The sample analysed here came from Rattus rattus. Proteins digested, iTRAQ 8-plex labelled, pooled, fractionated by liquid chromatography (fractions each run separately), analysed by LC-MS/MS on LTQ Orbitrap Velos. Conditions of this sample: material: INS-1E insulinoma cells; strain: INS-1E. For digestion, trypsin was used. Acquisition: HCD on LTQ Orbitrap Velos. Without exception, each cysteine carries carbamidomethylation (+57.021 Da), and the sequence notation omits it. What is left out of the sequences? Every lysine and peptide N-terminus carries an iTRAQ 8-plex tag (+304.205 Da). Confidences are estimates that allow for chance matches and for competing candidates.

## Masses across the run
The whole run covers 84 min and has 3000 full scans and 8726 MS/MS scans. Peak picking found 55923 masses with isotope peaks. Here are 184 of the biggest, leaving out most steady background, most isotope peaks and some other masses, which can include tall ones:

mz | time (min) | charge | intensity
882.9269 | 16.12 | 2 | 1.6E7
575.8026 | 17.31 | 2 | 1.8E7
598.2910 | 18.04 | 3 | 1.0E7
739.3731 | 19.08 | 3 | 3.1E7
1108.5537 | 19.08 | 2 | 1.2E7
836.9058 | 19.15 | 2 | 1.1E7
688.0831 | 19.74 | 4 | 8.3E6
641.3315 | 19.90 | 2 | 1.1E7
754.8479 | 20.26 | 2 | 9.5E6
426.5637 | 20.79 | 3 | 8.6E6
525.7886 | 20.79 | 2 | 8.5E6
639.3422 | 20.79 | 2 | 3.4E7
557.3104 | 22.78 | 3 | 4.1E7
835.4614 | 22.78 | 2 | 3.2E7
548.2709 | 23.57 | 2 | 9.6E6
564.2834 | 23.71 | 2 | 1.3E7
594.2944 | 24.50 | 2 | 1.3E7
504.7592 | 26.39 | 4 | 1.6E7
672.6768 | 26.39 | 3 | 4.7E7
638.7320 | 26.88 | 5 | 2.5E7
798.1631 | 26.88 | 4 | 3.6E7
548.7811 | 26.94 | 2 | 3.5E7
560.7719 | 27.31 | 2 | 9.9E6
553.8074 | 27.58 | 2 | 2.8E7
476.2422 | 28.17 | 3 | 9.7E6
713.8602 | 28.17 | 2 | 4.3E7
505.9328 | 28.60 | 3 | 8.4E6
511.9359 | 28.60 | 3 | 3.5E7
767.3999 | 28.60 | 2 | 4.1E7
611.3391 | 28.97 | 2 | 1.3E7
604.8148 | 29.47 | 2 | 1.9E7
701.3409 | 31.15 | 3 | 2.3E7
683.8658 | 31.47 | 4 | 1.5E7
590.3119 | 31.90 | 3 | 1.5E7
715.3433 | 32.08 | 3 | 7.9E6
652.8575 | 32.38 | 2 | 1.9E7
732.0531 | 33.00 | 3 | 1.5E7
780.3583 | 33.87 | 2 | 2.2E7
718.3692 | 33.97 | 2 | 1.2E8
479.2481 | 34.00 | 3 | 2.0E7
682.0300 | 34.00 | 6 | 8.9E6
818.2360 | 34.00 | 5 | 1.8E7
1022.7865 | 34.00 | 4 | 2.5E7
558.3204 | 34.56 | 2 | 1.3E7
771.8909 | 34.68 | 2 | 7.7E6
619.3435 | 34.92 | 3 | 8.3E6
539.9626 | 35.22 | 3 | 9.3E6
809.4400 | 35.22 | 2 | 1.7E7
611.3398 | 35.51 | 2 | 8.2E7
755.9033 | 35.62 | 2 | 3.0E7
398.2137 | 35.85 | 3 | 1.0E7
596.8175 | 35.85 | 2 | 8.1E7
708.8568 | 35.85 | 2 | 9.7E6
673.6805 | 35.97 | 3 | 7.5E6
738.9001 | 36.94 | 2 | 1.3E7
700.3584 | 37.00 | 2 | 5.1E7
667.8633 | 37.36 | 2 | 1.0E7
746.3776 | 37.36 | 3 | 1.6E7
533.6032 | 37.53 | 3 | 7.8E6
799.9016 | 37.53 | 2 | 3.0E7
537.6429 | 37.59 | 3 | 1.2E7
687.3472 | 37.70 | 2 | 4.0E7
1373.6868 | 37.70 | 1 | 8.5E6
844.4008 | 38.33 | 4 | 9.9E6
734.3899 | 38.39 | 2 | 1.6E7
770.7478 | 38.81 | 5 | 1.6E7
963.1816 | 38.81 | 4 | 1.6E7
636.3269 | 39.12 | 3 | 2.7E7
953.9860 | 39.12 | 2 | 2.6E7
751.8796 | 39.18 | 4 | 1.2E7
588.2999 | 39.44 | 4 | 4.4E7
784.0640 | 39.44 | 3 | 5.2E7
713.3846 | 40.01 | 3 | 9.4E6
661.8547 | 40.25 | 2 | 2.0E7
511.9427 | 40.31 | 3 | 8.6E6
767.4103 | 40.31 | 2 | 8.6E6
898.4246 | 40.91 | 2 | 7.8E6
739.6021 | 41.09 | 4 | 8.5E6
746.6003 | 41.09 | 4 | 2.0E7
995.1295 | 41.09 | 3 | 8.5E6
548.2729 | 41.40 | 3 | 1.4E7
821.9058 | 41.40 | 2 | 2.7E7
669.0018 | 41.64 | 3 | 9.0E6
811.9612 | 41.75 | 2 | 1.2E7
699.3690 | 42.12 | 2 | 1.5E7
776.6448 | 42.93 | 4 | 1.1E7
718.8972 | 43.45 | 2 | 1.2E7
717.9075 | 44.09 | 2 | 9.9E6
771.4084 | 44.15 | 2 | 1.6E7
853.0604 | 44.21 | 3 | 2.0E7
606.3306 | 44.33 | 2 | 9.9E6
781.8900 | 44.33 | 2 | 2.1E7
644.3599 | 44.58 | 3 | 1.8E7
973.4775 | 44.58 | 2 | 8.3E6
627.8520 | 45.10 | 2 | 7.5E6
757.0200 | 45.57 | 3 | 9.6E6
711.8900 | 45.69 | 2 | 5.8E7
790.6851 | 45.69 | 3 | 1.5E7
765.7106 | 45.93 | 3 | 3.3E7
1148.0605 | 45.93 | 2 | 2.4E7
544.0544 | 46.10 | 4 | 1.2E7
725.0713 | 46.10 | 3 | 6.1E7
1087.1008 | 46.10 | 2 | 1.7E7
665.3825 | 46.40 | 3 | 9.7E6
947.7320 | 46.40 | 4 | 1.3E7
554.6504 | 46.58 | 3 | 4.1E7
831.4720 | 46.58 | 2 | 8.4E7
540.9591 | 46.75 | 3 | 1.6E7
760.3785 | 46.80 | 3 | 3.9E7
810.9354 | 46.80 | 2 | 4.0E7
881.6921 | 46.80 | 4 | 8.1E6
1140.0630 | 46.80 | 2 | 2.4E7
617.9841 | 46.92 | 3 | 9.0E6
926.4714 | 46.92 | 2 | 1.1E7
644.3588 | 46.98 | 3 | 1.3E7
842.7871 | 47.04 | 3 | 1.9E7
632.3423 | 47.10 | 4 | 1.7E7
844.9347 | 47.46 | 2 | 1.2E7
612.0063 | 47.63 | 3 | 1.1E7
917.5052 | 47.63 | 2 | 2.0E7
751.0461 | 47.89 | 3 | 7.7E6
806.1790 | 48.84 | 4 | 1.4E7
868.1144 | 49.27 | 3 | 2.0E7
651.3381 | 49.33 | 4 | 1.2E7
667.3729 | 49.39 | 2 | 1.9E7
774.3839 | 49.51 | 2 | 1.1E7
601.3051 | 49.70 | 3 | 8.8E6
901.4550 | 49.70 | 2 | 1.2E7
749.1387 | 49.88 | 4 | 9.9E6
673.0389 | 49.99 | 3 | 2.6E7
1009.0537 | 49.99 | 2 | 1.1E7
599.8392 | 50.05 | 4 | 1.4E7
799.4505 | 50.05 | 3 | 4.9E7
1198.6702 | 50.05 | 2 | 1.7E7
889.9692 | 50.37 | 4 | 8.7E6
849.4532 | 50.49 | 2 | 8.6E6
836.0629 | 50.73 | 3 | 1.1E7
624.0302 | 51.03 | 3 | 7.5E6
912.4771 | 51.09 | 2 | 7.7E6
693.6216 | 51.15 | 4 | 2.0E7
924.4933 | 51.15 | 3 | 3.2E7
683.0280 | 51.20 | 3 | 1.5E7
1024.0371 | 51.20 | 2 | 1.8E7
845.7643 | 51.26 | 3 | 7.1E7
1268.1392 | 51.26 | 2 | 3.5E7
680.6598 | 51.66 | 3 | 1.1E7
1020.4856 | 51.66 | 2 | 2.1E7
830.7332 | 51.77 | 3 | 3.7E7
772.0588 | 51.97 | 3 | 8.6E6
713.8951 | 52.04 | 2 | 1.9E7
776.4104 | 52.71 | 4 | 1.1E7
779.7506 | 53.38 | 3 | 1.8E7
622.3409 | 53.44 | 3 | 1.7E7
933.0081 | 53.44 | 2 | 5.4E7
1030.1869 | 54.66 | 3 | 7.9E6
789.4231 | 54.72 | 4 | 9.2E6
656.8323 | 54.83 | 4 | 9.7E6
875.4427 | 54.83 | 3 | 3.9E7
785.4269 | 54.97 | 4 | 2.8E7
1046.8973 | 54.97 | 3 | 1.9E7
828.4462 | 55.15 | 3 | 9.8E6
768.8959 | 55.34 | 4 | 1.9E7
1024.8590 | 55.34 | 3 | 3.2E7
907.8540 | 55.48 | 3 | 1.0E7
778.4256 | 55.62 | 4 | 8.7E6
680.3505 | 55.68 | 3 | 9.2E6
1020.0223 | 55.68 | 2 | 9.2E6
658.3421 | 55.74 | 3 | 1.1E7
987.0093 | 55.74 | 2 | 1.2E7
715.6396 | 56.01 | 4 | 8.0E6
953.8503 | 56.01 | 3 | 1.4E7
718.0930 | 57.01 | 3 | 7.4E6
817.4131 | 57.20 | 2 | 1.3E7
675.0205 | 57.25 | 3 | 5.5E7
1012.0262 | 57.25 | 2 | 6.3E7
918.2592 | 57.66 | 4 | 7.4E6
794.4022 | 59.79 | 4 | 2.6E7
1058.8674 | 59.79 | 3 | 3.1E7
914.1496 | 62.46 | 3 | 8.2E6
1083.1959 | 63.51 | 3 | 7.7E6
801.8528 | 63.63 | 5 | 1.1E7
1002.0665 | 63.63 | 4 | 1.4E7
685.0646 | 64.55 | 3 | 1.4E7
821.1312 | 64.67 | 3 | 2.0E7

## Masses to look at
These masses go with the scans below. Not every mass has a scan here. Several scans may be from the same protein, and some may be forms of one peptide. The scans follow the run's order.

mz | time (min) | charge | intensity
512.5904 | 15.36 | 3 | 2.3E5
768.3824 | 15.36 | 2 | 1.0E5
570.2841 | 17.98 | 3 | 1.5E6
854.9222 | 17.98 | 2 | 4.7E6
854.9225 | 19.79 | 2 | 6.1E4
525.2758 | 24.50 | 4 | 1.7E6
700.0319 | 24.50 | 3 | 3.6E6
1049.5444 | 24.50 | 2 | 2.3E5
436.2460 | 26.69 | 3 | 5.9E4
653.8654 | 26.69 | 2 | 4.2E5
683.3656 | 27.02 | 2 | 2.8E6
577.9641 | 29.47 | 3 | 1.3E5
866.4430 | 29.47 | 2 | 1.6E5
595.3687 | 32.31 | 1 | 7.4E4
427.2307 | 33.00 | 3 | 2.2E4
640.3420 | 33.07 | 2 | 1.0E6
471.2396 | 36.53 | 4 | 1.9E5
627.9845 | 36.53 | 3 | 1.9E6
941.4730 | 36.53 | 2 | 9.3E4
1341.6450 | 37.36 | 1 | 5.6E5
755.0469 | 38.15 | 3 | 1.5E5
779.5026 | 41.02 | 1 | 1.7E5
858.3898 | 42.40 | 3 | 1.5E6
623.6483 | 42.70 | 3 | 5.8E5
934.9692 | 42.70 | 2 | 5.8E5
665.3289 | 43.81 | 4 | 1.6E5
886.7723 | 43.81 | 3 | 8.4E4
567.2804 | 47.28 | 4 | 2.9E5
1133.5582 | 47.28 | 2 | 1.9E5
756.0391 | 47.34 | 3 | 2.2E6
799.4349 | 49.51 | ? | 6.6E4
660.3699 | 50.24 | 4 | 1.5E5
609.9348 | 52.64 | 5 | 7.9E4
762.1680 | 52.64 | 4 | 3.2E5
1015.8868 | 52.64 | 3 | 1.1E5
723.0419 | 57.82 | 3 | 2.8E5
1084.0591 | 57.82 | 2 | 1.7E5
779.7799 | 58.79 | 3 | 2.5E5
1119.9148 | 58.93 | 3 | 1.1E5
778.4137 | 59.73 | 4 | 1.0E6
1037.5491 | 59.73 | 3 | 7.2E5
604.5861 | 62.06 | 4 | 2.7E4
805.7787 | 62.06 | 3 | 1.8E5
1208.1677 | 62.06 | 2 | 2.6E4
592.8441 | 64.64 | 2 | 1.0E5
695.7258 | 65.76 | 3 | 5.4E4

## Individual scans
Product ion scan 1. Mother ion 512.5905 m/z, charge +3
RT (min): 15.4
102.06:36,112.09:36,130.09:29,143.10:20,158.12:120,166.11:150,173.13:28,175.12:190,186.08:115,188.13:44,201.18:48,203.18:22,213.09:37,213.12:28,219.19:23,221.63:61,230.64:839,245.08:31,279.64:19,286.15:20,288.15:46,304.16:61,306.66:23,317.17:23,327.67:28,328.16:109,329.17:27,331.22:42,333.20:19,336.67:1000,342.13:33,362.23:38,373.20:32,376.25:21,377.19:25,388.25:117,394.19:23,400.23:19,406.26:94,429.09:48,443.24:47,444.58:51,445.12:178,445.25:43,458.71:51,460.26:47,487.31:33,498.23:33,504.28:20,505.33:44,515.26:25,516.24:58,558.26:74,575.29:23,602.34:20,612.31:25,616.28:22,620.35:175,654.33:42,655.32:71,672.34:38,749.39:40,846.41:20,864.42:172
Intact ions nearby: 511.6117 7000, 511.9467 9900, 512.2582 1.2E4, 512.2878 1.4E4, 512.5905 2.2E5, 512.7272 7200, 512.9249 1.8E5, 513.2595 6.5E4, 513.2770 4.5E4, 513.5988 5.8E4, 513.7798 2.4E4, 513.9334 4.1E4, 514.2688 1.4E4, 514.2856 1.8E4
Leading candidate: TVDEDPDERR
Assignment confidence: almost certain, 99%
Protein: Cyclic AMP-dependent transcription factor ATF-7 (Atf7, A0A8I5ZZM2, Rattus norvegicus)
Explained peaks: 175.12 y1; 331.22 y2; 166.11 y2++; 460.26 y3; 230.64 y3++; 575.29 y4; 288.15 y4++; 672.34 y5; 336.67 y5++; 394.19 y6++; 458.71 y7++; 406.26 b1; 505.33 b2; 620.35 b3; 749.39 b4; 864.42 b5; 443.24 y3-NH3; 221.63 y3-H2O++; 558.26 y4-NH3; 279.64 y4-NH3++; 654.33 y5-H2O; 655.32 y5-NH3; 327.67 y5-H2O++; 328.16 y5-NH3++; 487.31 b2-H2O; 602.34 b3-H2O; 846.41 b5-H2O; 213.09 internal DP; 245.08 internal DE; 286.15 internal ER; 342.13 internal EDP; 498.23 internal PDER; 102.06 imm. E; 112.09 imm. R-NH3

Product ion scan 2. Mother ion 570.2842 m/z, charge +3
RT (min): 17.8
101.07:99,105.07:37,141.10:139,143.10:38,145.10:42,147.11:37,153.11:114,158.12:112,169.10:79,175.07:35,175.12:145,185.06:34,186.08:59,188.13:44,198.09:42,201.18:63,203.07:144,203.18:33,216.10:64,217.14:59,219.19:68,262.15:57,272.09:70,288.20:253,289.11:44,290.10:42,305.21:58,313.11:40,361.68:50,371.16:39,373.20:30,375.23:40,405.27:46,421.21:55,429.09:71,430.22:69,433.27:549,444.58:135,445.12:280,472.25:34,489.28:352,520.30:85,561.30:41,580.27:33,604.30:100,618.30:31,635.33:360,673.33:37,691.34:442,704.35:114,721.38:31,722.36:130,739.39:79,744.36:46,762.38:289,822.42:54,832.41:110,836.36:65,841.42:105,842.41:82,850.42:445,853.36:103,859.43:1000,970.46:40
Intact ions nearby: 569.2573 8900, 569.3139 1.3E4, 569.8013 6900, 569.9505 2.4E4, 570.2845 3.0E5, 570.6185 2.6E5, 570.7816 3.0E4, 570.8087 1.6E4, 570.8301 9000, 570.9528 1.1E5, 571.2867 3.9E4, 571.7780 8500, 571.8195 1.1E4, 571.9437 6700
Leading candidate: QSDSQPASDNLSR
Assignment confidence: almost certain, 99%
Protein: Pleckstrin homology domain containing A1 (Plekha1, A0A8I5ZUX8, Rattus norvegicus)
Explained peaks: 175.12 y1; 262.15 y2; 375.23 y3; 489.28 y4; 604.30 y5; 691.34 y6; 762.38 y7; 859.43 y8; 430.22 y8++; 433.27 b1; 520.30 b2; 635.33 b3; 722.36 b4; 850.42 b5; 472.25 y4-NH3; 673.33 y6-H2O; 744.36 y7-H2O; 841.42 y8-H2O; 842.41 y8-NH3; 421.21 y8-H2O++; 970.46 y9-NH3; 618.30 b3-NH3; 704.35 b4-H2O; 832.41 b5-H2O; 405.27 a1; 822.42 a5; 141.10 internal PA-CO; 169.10 internal PA; 175.07 internal SD-CO; 185.06 internal SD-H2O; 198.09 internal SQ-H2O; 203.07 internal SD; 216.10 internal SQ; 272.09 internal SDS-H2O; 290.10 internal SDS; 371.16 internal PASD; 101.07 imm. Q; 305.21 whole tag

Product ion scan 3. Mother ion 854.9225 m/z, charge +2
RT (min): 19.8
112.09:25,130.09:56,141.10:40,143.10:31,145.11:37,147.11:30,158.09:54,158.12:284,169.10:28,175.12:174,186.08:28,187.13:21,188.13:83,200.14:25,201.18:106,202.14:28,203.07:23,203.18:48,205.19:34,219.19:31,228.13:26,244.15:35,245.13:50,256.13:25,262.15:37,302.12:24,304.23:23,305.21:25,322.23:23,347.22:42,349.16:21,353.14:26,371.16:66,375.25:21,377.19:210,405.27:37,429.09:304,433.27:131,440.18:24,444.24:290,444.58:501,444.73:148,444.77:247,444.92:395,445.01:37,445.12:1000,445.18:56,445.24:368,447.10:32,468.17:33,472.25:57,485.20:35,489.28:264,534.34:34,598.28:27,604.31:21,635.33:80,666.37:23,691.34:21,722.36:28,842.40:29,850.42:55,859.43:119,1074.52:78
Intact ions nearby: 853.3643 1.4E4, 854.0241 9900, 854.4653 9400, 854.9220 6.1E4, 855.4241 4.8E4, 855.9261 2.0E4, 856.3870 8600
The same neutral mass as scan 2, in a different charge state, but 2 min later. The peaks in common include scan 2's b4, b5, y1, y2, y4, y5, y6 and y8.
Leading candidate: QSDSQPASDNLSR
Assignment confidence: almost certain, 99%
Protein: Pleckstrin homology domain containing A1 (Plekha1, A0A8I5ZUX8, Rattus norvegicus)
Explained peaks: 175.12 y1; 262.15 y2; 489.28 y4; 604.31 y5; 691.34 y6; 859.43 y8; 1074.52 y10; 433.27 b1; 635.33 b3; 722.36 b4; 850.42 b5; 158.09 y1-NH3; 245.13 y2-NH3; 472.25 y4-NH3; 842.40 y8-NH3; 405.27 a1; 112.09 imm. R-NH3; 305.21 whole tag

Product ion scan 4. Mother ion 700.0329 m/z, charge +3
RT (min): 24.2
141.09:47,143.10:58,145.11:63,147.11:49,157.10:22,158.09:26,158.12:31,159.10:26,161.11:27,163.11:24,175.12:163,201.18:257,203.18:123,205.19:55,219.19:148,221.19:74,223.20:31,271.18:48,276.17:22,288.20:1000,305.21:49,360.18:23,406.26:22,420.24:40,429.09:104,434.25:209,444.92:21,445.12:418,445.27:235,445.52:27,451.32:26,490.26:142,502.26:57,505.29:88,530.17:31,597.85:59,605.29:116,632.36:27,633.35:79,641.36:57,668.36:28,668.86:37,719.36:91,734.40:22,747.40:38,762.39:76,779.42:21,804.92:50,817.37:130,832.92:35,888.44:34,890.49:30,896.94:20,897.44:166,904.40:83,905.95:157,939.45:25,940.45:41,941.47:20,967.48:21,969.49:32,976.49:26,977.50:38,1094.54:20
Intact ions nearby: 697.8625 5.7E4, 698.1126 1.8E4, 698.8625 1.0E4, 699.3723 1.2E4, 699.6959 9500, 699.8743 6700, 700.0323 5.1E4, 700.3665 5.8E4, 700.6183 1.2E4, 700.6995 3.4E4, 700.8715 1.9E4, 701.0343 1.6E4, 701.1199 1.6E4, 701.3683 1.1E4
Leading candidate: EAQEKSPDDSDLR
Assignment confidence: almost certain, 99%
Protein: Rho GTPase-activating protein 18 (Arhgap18, A6JPF6, Rattus norvegicus)
Explained peaks: 175.12 y1; 288.20 y2; 490.26 y4; 605.29 y5; 817.37 y7; 904.40 y8; 668.86 y9++; 832.92 y12++; 434.25 b1; 505.29 b2; 633.35 b3; 762.39 b4; 597.85 b5++; 641.36 b6++; 747.40 b8++; 804.92 b9++; 905.95 b11++; 158.09 y1-NH3; 271.18 y2-NH3; 632.36 b6-H2O++; 896.94 b11-H2O++; 897.44 b11-NH3++; 406.26 a1; 734.40 a4; 530.17 internal PDDSD; 305.21 whole tag

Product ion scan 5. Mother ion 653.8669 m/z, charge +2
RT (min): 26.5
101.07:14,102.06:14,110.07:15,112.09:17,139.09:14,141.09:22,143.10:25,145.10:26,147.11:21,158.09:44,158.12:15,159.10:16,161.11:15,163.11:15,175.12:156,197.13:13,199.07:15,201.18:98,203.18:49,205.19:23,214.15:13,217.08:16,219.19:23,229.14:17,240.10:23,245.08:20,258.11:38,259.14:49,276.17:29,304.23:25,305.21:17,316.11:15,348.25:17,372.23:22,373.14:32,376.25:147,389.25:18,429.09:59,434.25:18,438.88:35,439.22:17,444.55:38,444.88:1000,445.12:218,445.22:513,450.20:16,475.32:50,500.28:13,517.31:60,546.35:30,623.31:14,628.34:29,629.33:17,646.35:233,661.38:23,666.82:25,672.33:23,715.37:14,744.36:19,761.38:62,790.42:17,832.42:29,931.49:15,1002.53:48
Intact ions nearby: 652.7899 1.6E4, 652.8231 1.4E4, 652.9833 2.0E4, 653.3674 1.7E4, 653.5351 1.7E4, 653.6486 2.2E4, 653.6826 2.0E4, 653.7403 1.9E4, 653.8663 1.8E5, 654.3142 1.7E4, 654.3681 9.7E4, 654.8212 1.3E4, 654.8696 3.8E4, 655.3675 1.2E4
Leading candidate: AVAN[+0.9840]EQLTR
Assignment confidence: almost certain, 99%
Protein: Coiled-coil-helix-coiled-coil-helix domain containing 3 (Chchd3, A0A8I6AD55, Rattus norvegicus)
Explained peaks: 175.12 y1; 276.17 y2; 389.25 y3; 517.31 y4; 646.35 y5; 761.38 y6; 832.42 y7; 931.49 y8; 376.25 b1; 475.32 b2; 546.35 b3; 661.38 b4; 790.42 b5; 158.09 y1-NH3; 259.14 y2-NH3; 372.23 y3-NH3; 500.28 y4-NH3; 628.34 y5-H2O; 744.36 y6-NH3; 348.25 a1; 316.11 internal AN[+0.9840]E; 373.14 internal N[+0.9840]EQ; 101.07 imm. Q; 102.06 imm. E; 112.09 imm. R-NH3; 305.21 whole tag

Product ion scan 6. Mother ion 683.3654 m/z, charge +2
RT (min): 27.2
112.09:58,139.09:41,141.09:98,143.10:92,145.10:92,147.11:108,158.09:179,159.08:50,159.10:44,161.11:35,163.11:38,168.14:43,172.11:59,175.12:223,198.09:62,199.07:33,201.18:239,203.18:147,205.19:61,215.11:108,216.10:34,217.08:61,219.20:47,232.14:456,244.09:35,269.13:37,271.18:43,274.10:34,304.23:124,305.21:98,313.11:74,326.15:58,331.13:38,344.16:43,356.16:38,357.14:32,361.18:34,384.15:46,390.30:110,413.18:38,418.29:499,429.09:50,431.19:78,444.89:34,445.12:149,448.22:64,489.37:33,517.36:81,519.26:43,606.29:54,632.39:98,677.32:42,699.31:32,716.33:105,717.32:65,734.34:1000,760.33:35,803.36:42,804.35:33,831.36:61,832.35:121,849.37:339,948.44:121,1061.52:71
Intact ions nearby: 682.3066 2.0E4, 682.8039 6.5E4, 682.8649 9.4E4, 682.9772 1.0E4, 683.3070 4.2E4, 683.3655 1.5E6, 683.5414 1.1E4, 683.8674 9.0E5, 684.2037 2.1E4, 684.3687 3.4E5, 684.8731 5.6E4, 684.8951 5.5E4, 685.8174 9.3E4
Leading candidate: no reliable match

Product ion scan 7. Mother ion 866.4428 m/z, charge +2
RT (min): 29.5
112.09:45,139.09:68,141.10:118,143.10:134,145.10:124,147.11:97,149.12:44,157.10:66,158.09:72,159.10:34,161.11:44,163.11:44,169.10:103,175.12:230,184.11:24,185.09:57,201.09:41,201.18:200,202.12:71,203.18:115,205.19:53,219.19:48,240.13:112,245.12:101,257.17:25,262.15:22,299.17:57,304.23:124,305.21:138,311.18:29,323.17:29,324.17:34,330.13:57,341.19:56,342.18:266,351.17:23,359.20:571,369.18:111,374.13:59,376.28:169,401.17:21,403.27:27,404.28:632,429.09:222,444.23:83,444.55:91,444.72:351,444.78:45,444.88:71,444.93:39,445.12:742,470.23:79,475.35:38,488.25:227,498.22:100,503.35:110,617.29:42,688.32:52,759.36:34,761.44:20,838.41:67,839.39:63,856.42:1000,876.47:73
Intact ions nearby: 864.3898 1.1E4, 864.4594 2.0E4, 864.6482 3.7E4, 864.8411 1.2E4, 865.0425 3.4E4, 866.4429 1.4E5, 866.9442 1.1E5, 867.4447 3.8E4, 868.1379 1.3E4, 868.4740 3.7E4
Leading candidate: VVSGNDPAAEEPSR
Assignment confidence: almost certain, 99%
Protein: Microtubule-associated protein 1B (Map1b, P15205, Rattus norvegicus)
Explained peaks: 175.12 y1; 262.15 y2; 359.20 y3; 488.25 y4; 617.29 y5; 688.32 y6; 759.36 y7; 856.42 y8; 404.28 b1; 503.35 b2; 761.44 b5; 876.47 b6; 158.09 y1-NH3; 245.12 y2-NH3; 341.19 y3-H2O; 342.18 y3-NH3; 470.23 y4-H2O; 838.41 y8-H2O; 839.39 y8-NH3; 376.28 a1; 475.35 a2; 157.10 internal PS-CO; 169.10 internal PA; 185.09 internal PS; 201.09 internal AE; 240.13 internal PAA; 330.13 internal AEE; 369.18 internal PAAE; 374.13 internal SGND; 401.17 internal AAEE; 498.22 internal PAAEE; 112.09 imm. R-NH3; 305.21 whole tag

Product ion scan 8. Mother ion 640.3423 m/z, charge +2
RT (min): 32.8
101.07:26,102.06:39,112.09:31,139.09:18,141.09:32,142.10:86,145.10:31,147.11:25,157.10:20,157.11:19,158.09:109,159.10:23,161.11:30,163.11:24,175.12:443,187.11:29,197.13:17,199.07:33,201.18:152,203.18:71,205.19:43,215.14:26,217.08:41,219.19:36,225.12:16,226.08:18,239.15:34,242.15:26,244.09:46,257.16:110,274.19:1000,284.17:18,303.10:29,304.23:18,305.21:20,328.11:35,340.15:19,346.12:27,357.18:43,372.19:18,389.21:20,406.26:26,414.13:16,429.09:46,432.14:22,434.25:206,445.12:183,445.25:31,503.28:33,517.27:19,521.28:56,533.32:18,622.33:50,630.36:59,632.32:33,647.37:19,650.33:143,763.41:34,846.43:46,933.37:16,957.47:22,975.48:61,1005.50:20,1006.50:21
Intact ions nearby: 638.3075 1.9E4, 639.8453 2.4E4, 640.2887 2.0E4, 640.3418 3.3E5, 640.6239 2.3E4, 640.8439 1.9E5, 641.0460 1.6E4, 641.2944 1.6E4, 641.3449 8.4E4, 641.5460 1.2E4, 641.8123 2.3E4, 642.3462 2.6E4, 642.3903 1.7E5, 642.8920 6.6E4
Leading candidate: ESELQDVR
Assignment confidence: almost certain, 99%
Protein: GRIP and coiled-coil domain-containing protein 2 (Gcc2, D3ZZL9, Rattus norvegicus)
Explained peaks: 175.12 y1; 274.19 y2; 389.21 y3; 517.27 y4; 630.36 y5; 846.43 y7; 434.25 b1; 521.28 b2; 650.33 b3; 763.41 b4; 1006.50 b6; 157.11 y1-H2O; 158.09 y1-NH3; 257.16 y2-NH3; 372.19 y3-NH3; 503.28 b2-H2O; 632.32 b3-H2O; 406.26 a1; 622.33 a3; 199.07 internal SE-H2O; 217.08 internal SE; 242.15 internal LQ; 244.09 internal QD; 357.18 internal LQD; 101.07 imm. Q; 102.06 imm. E; 112.09 imm. R-NH3; 305.21 whole tag

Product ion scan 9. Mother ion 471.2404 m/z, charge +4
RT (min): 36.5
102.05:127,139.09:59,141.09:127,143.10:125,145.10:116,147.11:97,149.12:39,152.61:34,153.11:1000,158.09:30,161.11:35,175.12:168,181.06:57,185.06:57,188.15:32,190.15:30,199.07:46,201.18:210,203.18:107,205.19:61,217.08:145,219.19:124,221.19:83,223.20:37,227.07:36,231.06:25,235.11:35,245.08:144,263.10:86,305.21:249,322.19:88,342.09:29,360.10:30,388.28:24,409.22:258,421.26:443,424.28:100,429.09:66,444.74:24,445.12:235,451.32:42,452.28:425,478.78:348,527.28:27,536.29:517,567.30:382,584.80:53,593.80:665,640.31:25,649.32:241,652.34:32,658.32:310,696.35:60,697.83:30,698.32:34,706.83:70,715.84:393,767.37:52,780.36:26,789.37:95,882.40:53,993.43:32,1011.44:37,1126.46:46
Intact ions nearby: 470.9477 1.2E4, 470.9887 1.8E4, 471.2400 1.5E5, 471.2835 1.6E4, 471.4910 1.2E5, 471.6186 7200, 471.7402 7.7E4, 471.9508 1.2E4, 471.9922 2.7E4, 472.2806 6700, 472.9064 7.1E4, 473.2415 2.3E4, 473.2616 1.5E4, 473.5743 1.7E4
Leading candidate: FDEDDDKSFR
Assignment confidence: almost certain, 99%
Protein: PTPRF interacting protein alpha 1 (Ppfia1, A0A0G2K3L9, Rattus norvegicus)
Explained peaks: 175.12 y1; 322.19 y2; 409.22 y3; 421.26 y4++; 478.78 y5++; 536.29 y6++; 593.80 y7++; 658.32 y8++; 715.84 y9++; 452.28 b1; 567.30 b2; 696.35 b3; 158.09 y1-NH3; 527.28 y6-H2O++; 584.80 y7-H2O++; 649.32 y8-H2O++; 706.83 y9-H2O++; 424.28 a1; 217.08 internal DE-CO; 227.07 internal DE-H2O; 231.06 internal DD; 235.11 internal SF; 245.08 internal DE; 342.09 internal DED-H2O; 360.10 internal DED; 102.05 imm. E; 305.21 whole tag

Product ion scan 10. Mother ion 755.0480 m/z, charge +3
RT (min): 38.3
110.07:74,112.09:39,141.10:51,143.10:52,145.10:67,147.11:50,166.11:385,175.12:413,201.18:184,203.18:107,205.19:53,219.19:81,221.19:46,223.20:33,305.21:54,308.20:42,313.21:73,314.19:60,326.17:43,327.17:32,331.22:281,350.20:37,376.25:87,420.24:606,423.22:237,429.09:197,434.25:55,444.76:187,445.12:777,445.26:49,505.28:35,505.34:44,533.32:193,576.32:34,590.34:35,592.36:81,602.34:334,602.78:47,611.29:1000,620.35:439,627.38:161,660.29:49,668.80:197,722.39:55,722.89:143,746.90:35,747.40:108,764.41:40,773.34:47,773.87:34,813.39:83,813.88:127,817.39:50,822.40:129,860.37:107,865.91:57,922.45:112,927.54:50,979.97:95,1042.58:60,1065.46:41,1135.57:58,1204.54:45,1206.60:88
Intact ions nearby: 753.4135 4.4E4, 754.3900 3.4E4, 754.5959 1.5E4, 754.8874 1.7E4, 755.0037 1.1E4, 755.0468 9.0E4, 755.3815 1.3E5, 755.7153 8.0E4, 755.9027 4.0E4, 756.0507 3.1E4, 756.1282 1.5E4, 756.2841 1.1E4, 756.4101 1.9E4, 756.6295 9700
Leading candidate: DLSPPLN[+0.9840]GSTVSCSPDRR
Assignment confidence: more likely than not, 80%
Protein: Microtubule-associated protein 1A (Map1a, P34926, Rattus norvegicus), if the peptide is right
Explained peaks: 175.12 y1; 331.22 y2; 166.11 y2++; 611.29 y11++; 668.80 y12++; 773.87 y14++; 822.40 y15++; 865.91 y16++; 922.45 y17++; 420.24 b1; 533.32 b2; 620.35 b3; 927.54 b6; 1042.58 b7; 313.21 y2-H2O; 314.19 y2-NH3; 773.34 y6-NH3; 860.37 y7-NH3; 1204.54 y11-NH3; 602.78 y11-NH3++; 660.29 y12-NH3++; 813.39 y15-H2O++; 813.88 y15-NH3++; 602.34 b3-H2O; 592.36 a3; 308.20 internal PPL; 326.17 internal PLN[+0.9840]; 423.22 internal PPLN[+0.9840]; 112.09 imm. R-NH3; 305.21 whole tag

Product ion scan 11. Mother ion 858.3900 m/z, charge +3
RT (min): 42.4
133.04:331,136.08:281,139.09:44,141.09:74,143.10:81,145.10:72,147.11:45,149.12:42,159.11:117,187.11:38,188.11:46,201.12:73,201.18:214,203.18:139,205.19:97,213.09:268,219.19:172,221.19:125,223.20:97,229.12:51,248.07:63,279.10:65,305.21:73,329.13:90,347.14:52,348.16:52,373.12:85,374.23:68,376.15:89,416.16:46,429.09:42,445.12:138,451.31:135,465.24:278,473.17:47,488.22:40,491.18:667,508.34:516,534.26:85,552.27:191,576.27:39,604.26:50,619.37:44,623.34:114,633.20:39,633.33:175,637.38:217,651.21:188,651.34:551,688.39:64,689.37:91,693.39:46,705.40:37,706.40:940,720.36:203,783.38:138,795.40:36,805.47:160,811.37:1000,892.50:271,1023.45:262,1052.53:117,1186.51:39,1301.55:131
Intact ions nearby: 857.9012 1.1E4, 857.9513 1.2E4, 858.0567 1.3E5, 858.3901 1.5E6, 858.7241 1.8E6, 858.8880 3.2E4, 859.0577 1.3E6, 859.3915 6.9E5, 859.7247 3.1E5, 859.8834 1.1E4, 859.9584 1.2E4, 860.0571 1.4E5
Leading candidate: no reliable match

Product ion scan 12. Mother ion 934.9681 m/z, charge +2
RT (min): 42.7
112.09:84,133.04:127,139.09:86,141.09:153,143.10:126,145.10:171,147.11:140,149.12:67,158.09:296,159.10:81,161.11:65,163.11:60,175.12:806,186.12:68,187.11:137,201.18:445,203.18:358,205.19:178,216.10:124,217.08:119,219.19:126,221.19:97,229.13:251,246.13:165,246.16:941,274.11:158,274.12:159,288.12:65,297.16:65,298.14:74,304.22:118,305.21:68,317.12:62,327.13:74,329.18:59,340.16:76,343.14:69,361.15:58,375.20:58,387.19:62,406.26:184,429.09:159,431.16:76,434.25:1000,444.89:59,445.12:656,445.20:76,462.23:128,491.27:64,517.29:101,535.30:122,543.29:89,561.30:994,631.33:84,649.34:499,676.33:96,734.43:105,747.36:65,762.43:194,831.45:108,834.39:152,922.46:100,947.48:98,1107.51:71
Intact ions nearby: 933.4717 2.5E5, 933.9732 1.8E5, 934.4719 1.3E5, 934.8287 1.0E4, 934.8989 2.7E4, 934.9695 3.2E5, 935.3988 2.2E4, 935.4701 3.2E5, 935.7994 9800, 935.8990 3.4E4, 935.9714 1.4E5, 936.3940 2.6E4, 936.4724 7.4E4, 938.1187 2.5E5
Leading candidate: ETNLCLSADVSEAR
Assignment confidence: almost certain, 99%
Protein: Uridine 5'-monophosphate synthase (Umps, A0ABK0M2N2, Rattus norvegicus)
Explained peaks: 175.12 y1; 246.16 y2; 375.20 y3; 462.23 y4; 561.30 y5; 676.33 y6; 747.36 y7; 834.39 y8; 947.48 y9; 1107.51 y10; 434.25 b1; 535.30 b2; 649.34 b3; 762.43 b4; 922.46 b5; 158.09 y1-NH3; 229.13 y2-NH3; 445.20 y4-NH3; 543.29 y5-H2O; 517.29 b2-H2O; 631.33 b3-H2O; 406.26 a1; 734.43 a4; 187.11 internal VS; 216.10 internal TN; 217.08 internal SE; 246.13 internal LC-CO; 274.11 internal SAD; 274.12 internal LC; 288.12 internal SEA; 329.18 internal TNL; 343.14 internal CLS-H2O; 361.15 internal CLS; 387.19 internal LSAD; 112.09 imm. R-NH3; 133.04 imm. C(cam); 305.21 whole tag

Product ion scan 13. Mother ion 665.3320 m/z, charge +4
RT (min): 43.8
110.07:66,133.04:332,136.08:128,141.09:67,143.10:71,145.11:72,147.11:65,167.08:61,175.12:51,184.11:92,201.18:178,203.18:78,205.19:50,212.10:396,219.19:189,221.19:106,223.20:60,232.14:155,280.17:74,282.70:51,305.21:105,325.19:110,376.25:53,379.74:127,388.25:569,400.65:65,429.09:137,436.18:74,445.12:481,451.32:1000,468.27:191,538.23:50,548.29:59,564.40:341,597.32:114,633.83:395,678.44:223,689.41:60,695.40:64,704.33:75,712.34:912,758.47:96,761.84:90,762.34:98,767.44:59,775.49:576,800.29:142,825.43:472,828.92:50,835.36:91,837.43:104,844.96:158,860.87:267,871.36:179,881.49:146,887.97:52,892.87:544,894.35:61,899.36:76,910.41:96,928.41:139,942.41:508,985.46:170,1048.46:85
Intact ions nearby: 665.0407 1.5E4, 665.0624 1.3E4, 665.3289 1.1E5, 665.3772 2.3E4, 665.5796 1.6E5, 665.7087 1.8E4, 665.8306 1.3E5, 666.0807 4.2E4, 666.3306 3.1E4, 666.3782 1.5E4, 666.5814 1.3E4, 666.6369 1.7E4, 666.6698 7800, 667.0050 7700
Leading candidate: YEDICPSTHN[+0.9840]M[+15.9949]DVPNIK
Assignment confidence: highly likely, 90%
Protein: Eukaryotic translation initiation factor 5A-1 (Eif5a, Q3T1J1, Rattus norvegicus)
Explained peaks: 451.32 y1; 564.40 y2; 282.70 y2++; 678.44 y3; 775.49 y4; 388.25 y4++; 837.43 y12++; 468.27 b1; 597.32 b2; 712.34 b3; 825.43 b4; 985.46 b5; 704.33 b9++; 761.84 b10++; 835.36 b11++; 892.87 b12++; 942.41 b13++; 758.47 y4-NH3; 379.74 y4-NH3++; 828.92 y12-NH3++; 184.11 internal PN-CO; 212.10 internal PN; 325.19 internal PNI; 538.23 internal PSTHN[+0.9840]; 110.07 imm. H; 133.04 imm. C(cam); 136.08 imm. Y; 305.21 whole tag; 762.34 b10++ isotope

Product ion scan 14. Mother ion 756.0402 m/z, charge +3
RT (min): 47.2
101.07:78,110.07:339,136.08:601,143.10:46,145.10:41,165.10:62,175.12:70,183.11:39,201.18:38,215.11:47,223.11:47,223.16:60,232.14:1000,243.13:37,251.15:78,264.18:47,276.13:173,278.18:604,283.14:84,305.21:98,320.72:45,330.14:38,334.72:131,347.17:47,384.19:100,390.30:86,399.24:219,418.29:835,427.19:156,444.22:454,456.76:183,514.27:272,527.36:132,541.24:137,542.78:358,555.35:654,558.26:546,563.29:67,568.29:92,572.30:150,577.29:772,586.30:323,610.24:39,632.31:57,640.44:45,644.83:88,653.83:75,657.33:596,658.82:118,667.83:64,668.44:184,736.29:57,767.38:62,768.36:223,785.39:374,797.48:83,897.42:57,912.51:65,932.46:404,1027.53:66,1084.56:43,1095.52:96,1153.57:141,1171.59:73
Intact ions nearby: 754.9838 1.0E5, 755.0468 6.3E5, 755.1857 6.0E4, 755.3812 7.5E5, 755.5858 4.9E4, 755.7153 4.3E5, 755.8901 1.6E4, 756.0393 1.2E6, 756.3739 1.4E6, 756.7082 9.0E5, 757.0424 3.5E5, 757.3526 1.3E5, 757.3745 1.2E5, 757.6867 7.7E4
Leading candidate: IHIEDDGSYFQVNPDGR
Assignment confidence: almost certain, 99%
Protein: Cytosolic iron-sulfur assembly component 3 (Ciao3, Q5BK18, Rattus norvegicus)
Explained peaks: 175.12 y1; 232.14 y2; 347.17 y3; 444.22 y4; 558.26 y5; 657.33 y6; 785.39 y7; 932.46 y8; 1095.52 y9; 418.29 b1; 555.35 b2; 278.18 b2++; 668.44 b3; 334.72 b3++; 797.48 b4; 399.24 b4++; 912.51 b5; 456.76 b5++; 1027.53 b6; 514.27 b6++; 1084.56 b7; 542.78 b7++; 1171.59 b8; 586.30 b8++; 667.83 b9++; 215.11 y2-NH3; 330.14 y3-NH3; 427.19 y4-NH3; 541.24 y5-NH3; 767.38 y7-H2O; 768.36 y7-NH3; 384.19 y7-H2O++; 1153.57 b8-H2O; 577.29 b8-H2O++; 658.82 b9-H2O++; 390.30 a1; 527.36 a2; 640.44 a3; 223.16 internal HI-CO; 243.13 internal IE; 251.15 internal HI; 276.13 internal FQ; 101.07 imm. Q; 110.07 imm. H; 136.08 imm. Y; 305.21 whole tag

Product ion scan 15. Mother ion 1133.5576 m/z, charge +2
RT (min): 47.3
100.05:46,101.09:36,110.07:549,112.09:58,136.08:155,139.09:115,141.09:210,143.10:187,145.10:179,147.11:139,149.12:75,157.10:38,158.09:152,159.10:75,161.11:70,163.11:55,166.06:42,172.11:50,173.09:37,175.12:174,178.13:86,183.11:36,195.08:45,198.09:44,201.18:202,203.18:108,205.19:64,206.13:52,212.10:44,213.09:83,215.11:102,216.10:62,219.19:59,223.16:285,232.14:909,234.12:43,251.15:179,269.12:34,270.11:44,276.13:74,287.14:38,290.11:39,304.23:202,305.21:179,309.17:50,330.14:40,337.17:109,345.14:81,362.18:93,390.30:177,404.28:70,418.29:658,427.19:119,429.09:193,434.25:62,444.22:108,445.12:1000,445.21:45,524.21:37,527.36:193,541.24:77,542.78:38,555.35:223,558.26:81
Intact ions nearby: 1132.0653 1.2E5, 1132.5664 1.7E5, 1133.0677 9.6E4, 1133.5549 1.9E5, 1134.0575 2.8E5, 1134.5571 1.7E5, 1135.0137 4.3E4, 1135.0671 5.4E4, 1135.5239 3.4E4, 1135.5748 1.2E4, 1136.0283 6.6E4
The same neutral mass as scan 14, in a different charge state and at about the same time. Shared peaks include that scan's b1, b2, y1, y2, y4 and y5.
Leading candidate: IHIEDDGSYFQVNPDGR
Assignment confidence: highly likely, 90%
Protein: Cytosolic iron-sulfur assembly component 3 (Ciao3, Q5BK18, Rattus norvegicus)
Explained peaks: 175.12 y1; 232.14 y2; 444.22 y4; 558.26 y5; 418.29 b1; 555.35 b2; 158.09 y1-NH3; 215.11 y2-NH3; 330.14 y3-NH3; 427.19 y4-NH3; 541.24 y5-NH3; 390.30 a1; 527.36 a2; 212.10 internal NP; 213.09 internal PD; 223.16 internal HI-CO; 251.15 internal HI; 270.11 internal PDG; 276.13 internal FQ; 110.07 imm. H; 112.09 imm. R-NH3; 136.08 imm. Y; 305.21 whole tag

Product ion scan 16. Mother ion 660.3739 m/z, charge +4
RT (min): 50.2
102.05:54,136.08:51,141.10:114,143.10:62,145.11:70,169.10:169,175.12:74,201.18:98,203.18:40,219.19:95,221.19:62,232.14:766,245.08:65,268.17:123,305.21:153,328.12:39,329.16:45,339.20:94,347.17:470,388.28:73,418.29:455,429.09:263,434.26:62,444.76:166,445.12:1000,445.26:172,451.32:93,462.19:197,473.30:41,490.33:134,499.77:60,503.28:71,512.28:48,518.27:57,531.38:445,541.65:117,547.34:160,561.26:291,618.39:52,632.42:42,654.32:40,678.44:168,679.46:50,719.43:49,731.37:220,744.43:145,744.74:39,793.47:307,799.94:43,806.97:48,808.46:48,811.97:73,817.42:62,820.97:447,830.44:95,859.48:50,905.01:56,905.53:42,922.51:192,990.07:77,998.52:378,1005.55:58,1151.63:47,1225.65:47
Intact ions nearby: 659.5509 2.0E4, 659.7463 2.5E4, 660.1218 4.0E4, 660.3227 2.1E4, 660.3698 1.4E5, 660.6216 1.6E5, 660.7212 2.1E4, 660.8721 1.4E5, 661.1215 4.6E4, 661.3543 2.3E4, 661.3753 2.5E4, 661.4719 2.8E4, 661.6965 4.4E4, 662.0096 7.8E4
Leading candidate: LLFDETQGKPAVAVVDN[+0.9840]GR
Assignment confidence: almost certain, 99%
Protein: Structural maintenance of chromosomes flexible hinge domain containing 1 (Smchd1, A0A8I6GAU4, Rattus norvegicus)
Explained peaks: 175.12 y1; 232.14 y2; 347.17 y3; 462.19 y4; 561.26 y5; 731.37 y7; 830.44 y8; 998.52 y10; 499.77 y10++; 744.43 y12++; 808.46 y13++; 418.29 b1; 531.38 b2; 678.44 b3; 793.47 b4; 922.51 b5; 1151.63 b7; 820.97 b9++; 905.01 b11++; 990.07 b13++; 329.16 y3-H2O; 799.94 y13-NH3++; 1005.55 b6-H2O; 811.97 b9-H2O++; 141.10 internal PA-CO; 169.10 internal PA; 245.08 internal DE; 268.17 internal PAV; 339.20 internal PAVA; 490.33 internal GK; 618.39 internal QGK; 719.43 internal TQGK; 102.05 imm. E; 305.21 whole tag; 679.46 b3 isotope

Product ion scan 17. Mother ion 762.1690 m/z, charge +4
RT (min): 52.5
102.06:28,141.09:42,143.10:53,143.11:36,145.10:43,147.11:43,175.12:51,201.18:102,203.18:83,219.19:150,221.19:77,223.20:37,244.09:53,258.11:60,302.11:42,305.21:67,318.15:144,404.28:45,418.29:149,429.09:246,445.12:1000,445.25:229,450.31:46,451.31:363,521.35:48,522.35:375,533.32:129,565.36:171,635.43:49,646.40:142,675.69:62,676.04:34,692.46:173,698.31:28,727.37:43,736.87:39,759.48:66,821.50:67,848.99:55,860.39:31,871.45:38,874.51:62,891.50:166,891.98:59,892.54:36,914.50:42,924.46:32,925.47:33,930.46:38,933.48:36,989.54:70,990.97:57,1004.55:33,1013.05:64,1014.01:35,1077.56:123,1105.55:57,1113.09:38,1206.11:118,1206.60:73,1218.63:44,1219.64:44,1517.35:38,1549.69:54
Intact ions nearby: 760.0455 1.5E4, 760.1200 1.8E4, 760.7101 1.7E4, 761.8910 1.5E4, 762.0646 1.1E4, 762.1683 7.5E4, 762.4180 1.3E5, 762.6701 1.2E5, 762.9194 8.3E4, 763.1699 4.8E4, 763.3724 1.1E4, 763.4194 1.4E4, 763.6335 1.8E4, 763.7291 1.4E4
Leading candidate: IDLLDDSCIKNEEAEGLAK
Assignment confidence: almost certain, 99%
Protein: Ras-related protein Rab-23 (Rab23, D3ZRM5, Rattus norvegicus)
Explained peaks: 451.31 y1; 522.35 y2; 635.43 y3; 692.46 y4; 821.50 y5; 892.54 y6; 848.99 y10++; 418.29 b1; 533.32 b2; 646.40 b3; 759.48 b4; 874.51 b5; 989.54 b6; 891.50 b10++; 1013.05 b12++; 1077.56 b13++; 1113.09 b14++; 1206.11 b16++; 1004.55 y7-NH3; 258.11 internal AEG; 102.06 imm. E; 305.21 whole tag; 1206.60 b16++ isotope

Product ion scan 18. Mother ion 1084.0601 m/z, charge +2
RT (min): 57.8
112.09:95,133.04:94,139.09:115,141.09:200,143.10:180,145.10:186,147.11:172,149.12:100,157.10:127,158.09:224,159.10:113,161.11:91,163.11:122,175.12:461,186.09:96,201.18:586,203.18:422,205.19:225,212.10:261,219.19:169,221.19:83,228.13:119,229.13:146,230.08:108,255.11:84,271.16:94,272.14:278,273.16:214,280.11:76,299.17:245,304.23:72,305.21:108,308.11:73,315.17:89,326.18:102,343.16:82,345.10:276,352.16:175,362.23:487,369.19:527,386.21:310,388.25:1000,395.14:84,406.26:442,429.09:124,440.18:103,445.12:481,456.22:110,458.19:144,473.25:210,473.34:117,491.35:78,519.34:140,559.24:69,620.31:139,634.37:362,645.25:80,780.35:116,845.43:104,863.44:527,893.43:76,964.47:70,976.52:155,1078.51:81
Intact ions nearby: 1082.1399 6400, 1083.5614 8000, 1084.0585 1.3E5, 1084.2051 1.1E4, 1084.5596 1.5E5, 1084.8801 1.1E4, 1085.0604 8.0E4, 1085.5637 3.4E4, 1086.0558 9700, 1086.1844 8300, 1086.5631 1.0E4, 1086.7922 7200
Leading candidate: TLDGGDIINALCFSPNR
Assignment confidence: almost certain, 99%
Protein: Small ribosomal subunit protein RACK1 (Rack1, P63245, Rattus norvegicus)
Explained peaks: 175.12 y1; 386.21 y3; 473.25 y4; 620.31 y5; 780.35 y6; 893.43 y7; 964.47 y8; 1078.51 y9; 406.26 b1; 519.34 b2; 634.37 b3; 863.44 b6; 976.52 b7; 158.09 y1-NH3; 272.14 y2-NH3; 369.19 y3-NH3; 456.22 y4-NH3; 845.43 b6-H2O; 491.35 a2; 230.08 internal DGG; 299.17 internal INA; 343.16 internal LDGG; 345.10 internal DGGD; 395.14 internal CFS; 112.09 imm. R-NH3; 133.04 imm. C(cam); 305.21 whole tag

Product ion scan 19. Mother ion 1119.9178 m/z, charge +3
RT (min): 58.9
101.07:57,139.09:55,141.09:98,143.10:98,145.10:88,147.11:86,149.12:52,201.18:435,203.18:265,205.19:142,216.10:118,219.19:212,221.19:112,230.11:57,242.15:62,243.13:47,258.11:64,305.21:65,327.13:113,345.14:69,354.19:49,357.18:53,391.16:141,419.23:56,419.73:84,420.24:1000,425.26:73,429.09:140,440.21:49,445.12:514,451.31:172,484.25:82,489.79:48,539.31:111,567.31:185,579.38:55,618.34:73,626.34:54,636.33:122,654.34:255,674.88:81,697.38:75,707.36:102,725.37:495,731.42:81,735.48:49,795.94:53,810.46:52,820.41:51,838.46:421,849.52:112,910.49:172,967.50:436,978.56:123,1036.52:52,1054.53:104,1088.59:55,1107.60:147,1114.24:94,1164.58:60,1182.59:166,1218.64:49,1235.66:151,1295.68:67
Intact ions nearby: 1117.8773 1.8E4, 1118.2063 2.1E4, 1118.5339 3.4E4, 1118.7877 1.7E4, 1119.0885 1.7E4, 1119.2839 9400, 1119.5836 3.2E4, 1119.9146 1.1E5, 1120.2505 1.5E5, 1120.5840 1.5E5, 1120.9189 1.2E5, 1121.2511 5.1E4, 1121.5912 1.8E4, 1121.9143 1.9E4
Leading candidate: DFSALESQLQDTQELLQEENRQK
Assignment confidence: almost certain, 99%
Protein: Myosin-9 (Myh9, Q62812, Rattus norvegicus)
Explained peaks: 451.31 y1; 579.38 y2; 735.48 y3; 849.52 y4; 425.26 y4++; 978.56 y5; 489.79 y5++; 1107.60 y6; 1235.66 y7; 618.34 y7++; 674.88 y8++; 731.42 y9++; 795.94 y10++; 910.49 y12++; 1088.59 y15++; 420.24 b1; 567.31 b2; 654.34 b3; 725.37 b4; 838.46 b5; 967.50 b6; 1054.53 b7; 1182.59 b8; 1295.68 b9; 1218.64 y7-NH3; 636.33 b3-H2O; 707.36 b4-H2O; 1036.52 b7-H2O; 1164.58 b8-H2O; 539.31 a2; 626.34 a3; 697.38 a4; 810.46 a5; 1114.24 precursor-NH3+++; 216.10 internal SQ; 230.11 internal TQ; 242.15 internal QL; 243.13 internal LE; 258.11 internal QE; 327.13 internal ESQ-H2O; 345.14 internal ESQ; 357.18 internal LQD; 419.23 internal FSAL; 101.07 imm. Q; 305.21 whole tag

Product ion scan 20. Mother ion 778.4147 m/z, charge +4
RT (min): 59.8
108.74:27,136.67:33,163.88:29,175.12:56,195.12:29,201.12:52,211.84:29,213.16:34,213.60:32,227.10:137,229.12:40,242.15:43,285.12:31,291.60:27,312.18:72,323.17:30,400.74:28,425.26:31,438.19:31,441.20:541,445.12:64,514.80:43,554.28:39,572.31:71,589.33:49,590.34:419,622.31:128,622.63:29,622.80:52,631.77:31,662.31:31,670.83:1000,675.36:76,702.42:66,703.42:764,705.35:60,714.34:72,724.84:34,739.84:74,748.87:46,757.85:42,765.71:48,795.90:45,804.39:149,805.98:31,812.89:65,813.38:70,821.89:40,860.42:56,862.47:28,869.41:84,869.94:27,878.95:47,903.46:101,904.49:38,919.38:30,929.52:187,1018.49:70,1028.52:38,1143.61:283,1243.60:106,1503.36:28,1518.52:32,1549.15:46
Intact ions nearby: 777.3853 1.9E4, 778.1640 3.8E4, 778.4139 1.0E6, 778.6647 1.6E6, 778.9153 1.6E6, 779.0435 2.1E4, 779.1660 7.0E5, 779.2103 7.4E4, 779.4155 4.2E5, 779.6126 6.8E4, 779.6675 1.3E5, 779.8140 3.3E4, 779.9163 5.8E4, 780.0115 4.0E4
Leading candidate: GLDIPEVDLVIQSSPPQDVESYIHR
Assignment confidence: almost certain, 99%
Protein: RNA helicase (Ddx50, D3ZG48, Rattus norvegicus)
Explained peaks: 175.12 y1; 312.18 y2; 425.26 y3; 675.36 y5; 804.39 y6; 903.46 y7; 1018.49 y8; 1243.60 y10; 622.31 y10++; 670.83 y11++; 714.34 y12++; 757.85 y13++; 821.89 y14++; 590.34 b3; 703.42 b4; 929.52 b6; 1143.61 b8; 662.31 y11-NH3++; 705.35 y12-H2O++; 748.87 y13-H2O++; 812.89 y14-H2O++; 813.38 y14-NH3++; 869.41 y15-H2O++; 201.12 internal LD-CO; 213.16 internal LV; 227.10 internal PE; 229.12 internal LD; 242.15 internal IQ; 323.17 internal PPQ; 438.19 internal PPQD; 441.20 internal PEVD; 554.28 internal PEVDL; 622.80 y10++ isotope

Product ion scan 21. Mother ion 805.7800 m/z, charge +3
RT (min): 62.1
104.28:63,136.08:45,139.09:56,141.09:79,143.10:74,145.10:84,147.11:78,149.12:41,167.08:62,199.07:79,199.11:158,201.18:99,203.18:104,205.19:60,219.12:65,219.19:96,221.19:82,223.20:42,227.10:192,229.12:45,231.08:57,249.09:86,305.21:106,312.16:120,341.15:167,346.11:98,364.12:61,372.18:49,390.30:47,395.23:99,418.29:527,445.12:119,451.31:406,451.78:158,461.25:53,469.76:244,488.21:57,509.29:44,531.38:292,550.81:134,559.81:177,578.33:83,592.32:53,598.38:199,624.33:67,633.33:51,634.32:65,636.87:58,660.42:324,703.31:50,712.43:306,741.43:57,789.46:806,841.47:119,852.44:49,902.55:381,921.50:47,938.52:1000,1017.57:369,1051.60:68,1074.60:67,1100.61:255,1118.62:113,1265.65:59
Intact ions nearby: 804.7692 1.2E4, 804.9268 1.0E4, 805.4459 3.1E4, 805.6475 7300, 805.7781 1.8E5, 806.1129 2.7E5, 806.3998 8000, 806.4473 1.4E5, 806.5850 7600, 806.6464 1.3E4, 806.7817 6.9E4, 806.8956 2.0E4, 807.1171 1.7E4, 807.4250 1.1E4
Leading candidate: ILEEIDTM[+15.9949]VLPENFK
Assignment confidence: almost certain, 99%
Protein: BAG family molecular chaperone regulator 1 (Bag1, B0K019, Rattus norvegicus)
Explained peaks: 451.31 y1; 598.38 y2; 712.43 y3; 841.47 y4; 938.52 y5; 469.76 y5++; 1051.60 y6; 418.29 b1; 531.38 b2; 660.42 b3; 789.46 b4; 902.55 b5; 1017.57 b6; 1118.62 b7; 1265.65 b8; 921.50 y5-NH3; 461.25 y5-NH3++; 1100.61 b7-H2O; 390.30 a1; 199.11 internal PE-CO; 227.10 internal PE; 229.12 internal ID; 231.08 internal TM[+15.9949]-H2O; 249.09 internal TM[+15.9949]; 341.15 internal PEN; 346.11 internal DTM[+15.9949]-H2O; 364.12 internal DTM[+15.9949]; 372.18 internal LEE; 488.21 internal PENF; 305.21 whole tag

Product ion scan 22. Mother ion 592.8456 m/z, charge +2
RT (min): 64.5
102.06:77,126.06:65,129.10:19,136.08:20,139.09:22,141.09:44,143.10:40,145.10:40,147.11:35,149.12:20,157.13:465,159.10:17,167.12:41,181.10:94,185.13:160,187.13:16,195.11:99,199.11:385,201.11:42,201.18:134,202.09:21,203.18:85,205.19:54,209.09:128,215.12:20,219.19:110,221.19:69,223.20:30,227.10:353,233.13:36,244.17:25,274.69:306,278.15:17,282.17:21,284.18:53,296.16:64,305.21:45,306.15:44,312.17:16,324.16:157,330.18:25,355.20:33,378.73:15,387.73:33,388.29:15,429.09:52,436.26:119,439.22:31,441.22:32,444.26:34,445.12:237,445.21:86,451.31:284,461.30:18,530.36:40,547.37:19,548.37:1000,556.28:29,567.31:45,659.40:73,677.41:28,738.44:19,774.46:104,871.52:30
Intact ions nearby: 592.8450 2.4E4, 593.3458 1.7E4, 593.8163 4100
Leading candidate: not identified

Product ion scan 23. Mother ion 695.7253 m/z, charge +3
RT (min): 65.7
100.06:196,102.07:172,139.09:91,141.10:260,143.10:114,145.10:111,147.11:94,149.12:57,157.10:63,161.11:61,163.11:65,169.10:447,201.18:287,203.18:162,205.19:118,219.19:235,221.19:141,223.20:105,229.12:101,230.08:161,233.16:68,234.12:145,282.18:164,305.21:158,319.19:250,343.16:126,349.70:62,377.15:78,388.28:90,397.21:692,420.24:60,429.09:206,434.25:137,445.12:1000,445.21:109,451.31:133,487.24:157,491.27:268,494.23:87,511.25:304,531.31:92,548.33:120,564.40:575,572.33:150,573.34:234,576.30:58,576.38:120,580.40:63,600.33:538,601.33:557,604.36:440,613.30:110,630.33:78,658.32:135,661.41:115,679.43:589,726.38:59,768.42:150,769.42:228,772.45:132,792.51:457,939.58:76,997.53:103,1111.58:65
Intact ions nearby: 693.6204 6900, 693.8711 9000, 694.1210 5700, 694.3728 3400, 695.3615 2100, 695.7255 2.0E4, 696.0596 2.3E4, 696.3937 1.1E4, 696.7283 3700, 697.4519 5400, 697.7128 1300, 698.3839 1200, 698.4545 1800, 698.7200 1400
Leading candidate: unassigned

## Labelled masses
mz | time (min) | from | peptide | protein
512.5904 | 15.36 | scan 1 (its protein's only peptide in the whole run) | TVDEDPDERR | Atf7 (rests on one peptide)
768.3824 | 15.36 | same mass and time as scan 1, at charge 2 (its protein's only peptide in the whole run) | TVDEDPDERR | Atf7 (rests on one peptide)
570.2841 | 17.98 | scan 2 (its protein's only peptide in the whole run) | QSDSQPASDNLSR | Plekha1 (rests on one peptide)
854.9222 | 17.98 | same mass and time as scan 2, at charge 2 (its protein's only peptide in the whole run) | QSDSQPASDNLSR | Plekha1 (rests on one peptide)
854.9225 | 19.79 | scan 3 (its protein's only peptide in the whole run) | QSDSQPASDNLSR | Plekha1 (rests on one peptide)
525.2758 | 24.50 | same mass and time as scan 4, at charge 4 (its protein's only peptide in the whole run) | EAQEKSPDDSDLR | Arhgap18 (rests on one peptide)
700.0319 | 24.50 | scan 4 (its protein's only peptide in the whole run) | EAQEKSPDDSDLR | Arhgap18 (rests on one peptide)
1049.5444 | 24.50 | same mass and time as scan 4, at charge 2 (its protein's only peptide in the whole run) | EAQEKSPDDSDLR | Arhgap18 (rests on one peptide)
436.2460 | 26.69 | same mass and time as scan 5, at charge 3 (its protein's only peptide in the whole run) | AVAN[+0.9840]EQLTR | Chchd3 (rests on one peptide)
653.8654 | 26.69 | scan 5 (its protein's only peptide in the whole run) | AVAN[+0.9840]EQLTR | Chchd3 (rests on one peptide)
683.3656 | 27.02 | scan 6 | unlabelled | -
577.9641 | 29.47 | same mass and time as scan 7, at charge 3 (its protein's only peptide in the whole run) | VVSGNDPAAEEPSR | Map1b (rests on one peptide)
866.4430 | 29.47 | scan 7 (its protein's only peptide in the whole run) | VVSGNDPAAEEPSR | Map1b (rests on one peptide)
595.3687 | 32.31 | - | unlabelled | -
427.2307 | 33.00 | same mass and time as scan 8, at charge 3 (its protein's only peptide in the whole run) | ESELQDVR | Gcc2 (rests on one peptide)
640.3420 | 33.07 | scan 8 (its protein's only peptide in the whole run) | ESELQDVR | Gcc2 (rests on one peptide)
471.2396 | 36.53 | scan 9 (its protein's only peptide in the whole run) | FDEDDDKSFR | Ppfia1 (rests on one peptide)
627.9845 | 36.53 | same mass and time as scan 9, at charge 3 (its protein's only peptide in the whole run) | FDEDDDKSFR | Ppfia1 (rests on one peptide)
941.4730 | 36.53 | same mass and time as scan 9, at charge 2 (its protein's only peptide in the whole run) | FDEDDDKSFR | Ppfia1 (rests on one peptide)
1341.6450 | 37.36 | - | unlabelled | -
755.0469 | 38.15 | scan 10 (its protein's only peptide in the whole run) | DLSPPLN[+0.9840]GSTVSCSPDRR (uncertain) | Map1a, if the peptide is right (rests on one peptide)
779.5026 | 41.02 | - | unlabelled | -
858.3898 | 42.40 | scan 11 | unlabelled | -
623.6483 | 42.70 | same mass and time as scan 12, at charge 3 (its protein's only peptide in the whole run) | ETNLCLSADVSEAR | Umps (rests on one peptide)
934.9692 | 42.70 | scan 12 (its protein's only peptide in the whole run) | ETNLCLSADVSEAR | Umps (rests on one peptide)
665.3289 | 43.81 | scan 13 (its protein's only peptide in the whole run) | YEDICPSTHN[+0.9840]M[+15.9949]DVPNIK | Eif5a (rests on one peptide)
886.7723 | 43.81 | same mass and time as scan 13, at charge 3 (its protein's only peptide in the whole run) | YEDICPSTHN[+0.9840]M[+15.9949]DVPNIK | Eif5a (rests on one peptide)
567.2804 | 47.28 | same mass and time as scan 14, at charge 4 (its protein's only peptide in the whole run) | IHIEDDGSYFQVNPDGR | Ciao3 (rests on one peptide)
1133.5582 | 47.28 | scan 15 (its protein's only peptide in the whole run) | IHIEDDGSYFQVNPDGR | Ciao3 (rests on one peptide)
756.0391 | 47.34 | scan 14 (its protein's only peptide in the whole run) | IHIEDDGSYFQVNPDGR | Ciao3 (rests on one peptide)
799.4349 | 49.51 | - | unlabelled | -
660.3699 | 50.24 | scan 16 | LLFDETQGKPAVAVVDN[+0.9840]GR | Smchd1
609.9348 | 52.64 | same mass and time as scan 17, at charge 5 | IDLLDDSCIKNEEAEGLAK | Rab23
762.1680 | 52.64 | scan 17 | IDLLDDSCIKNEEAEGLAK | Rab23
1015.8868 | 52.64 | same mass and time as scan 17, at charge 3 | IDLLDDSCIKNEEAEGLAK | Rab23
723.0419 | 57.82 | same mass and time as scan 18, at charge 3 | TLDGGDIINALCFSPNR | Rack1
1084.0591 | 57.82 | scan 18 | TLDGGDIINALCFSPNR | Rack1
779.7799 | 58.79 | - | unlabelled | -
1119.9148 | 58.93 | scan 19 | DFSALESQLQDTQELLQEENRQK | Myh9
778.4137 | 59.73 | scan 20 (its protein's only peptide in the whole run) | GLDIPEVDLVIQSSPPQDVESYIHR | Ddx50 (rests on one peptide)
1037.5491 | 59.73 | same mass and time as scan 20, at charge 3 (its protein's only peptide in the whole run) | GLDIPEVDLVIQSSPPQDVESYIHR | Ddx50 (rests on one peptide)
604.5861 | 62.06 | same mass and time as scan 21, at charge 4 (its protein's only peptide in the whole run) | ILEEIDTM[+15.9949]VLPENFK | Bag1 (rests on one peptide)
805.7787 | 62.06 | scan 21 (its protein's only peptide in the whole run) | ILEEIDTM[+15.9949]VLPENFK | Bag1 (rests on one peptide)
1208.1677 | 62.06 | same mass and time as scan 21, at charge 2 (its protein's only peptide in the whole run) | ILEEIDTM[+15.9949]VLPENFK | Bag1 (rests on one peptide)
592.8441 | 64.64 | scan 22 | unlabelled | -
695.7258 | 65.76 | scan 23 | unlabelled | -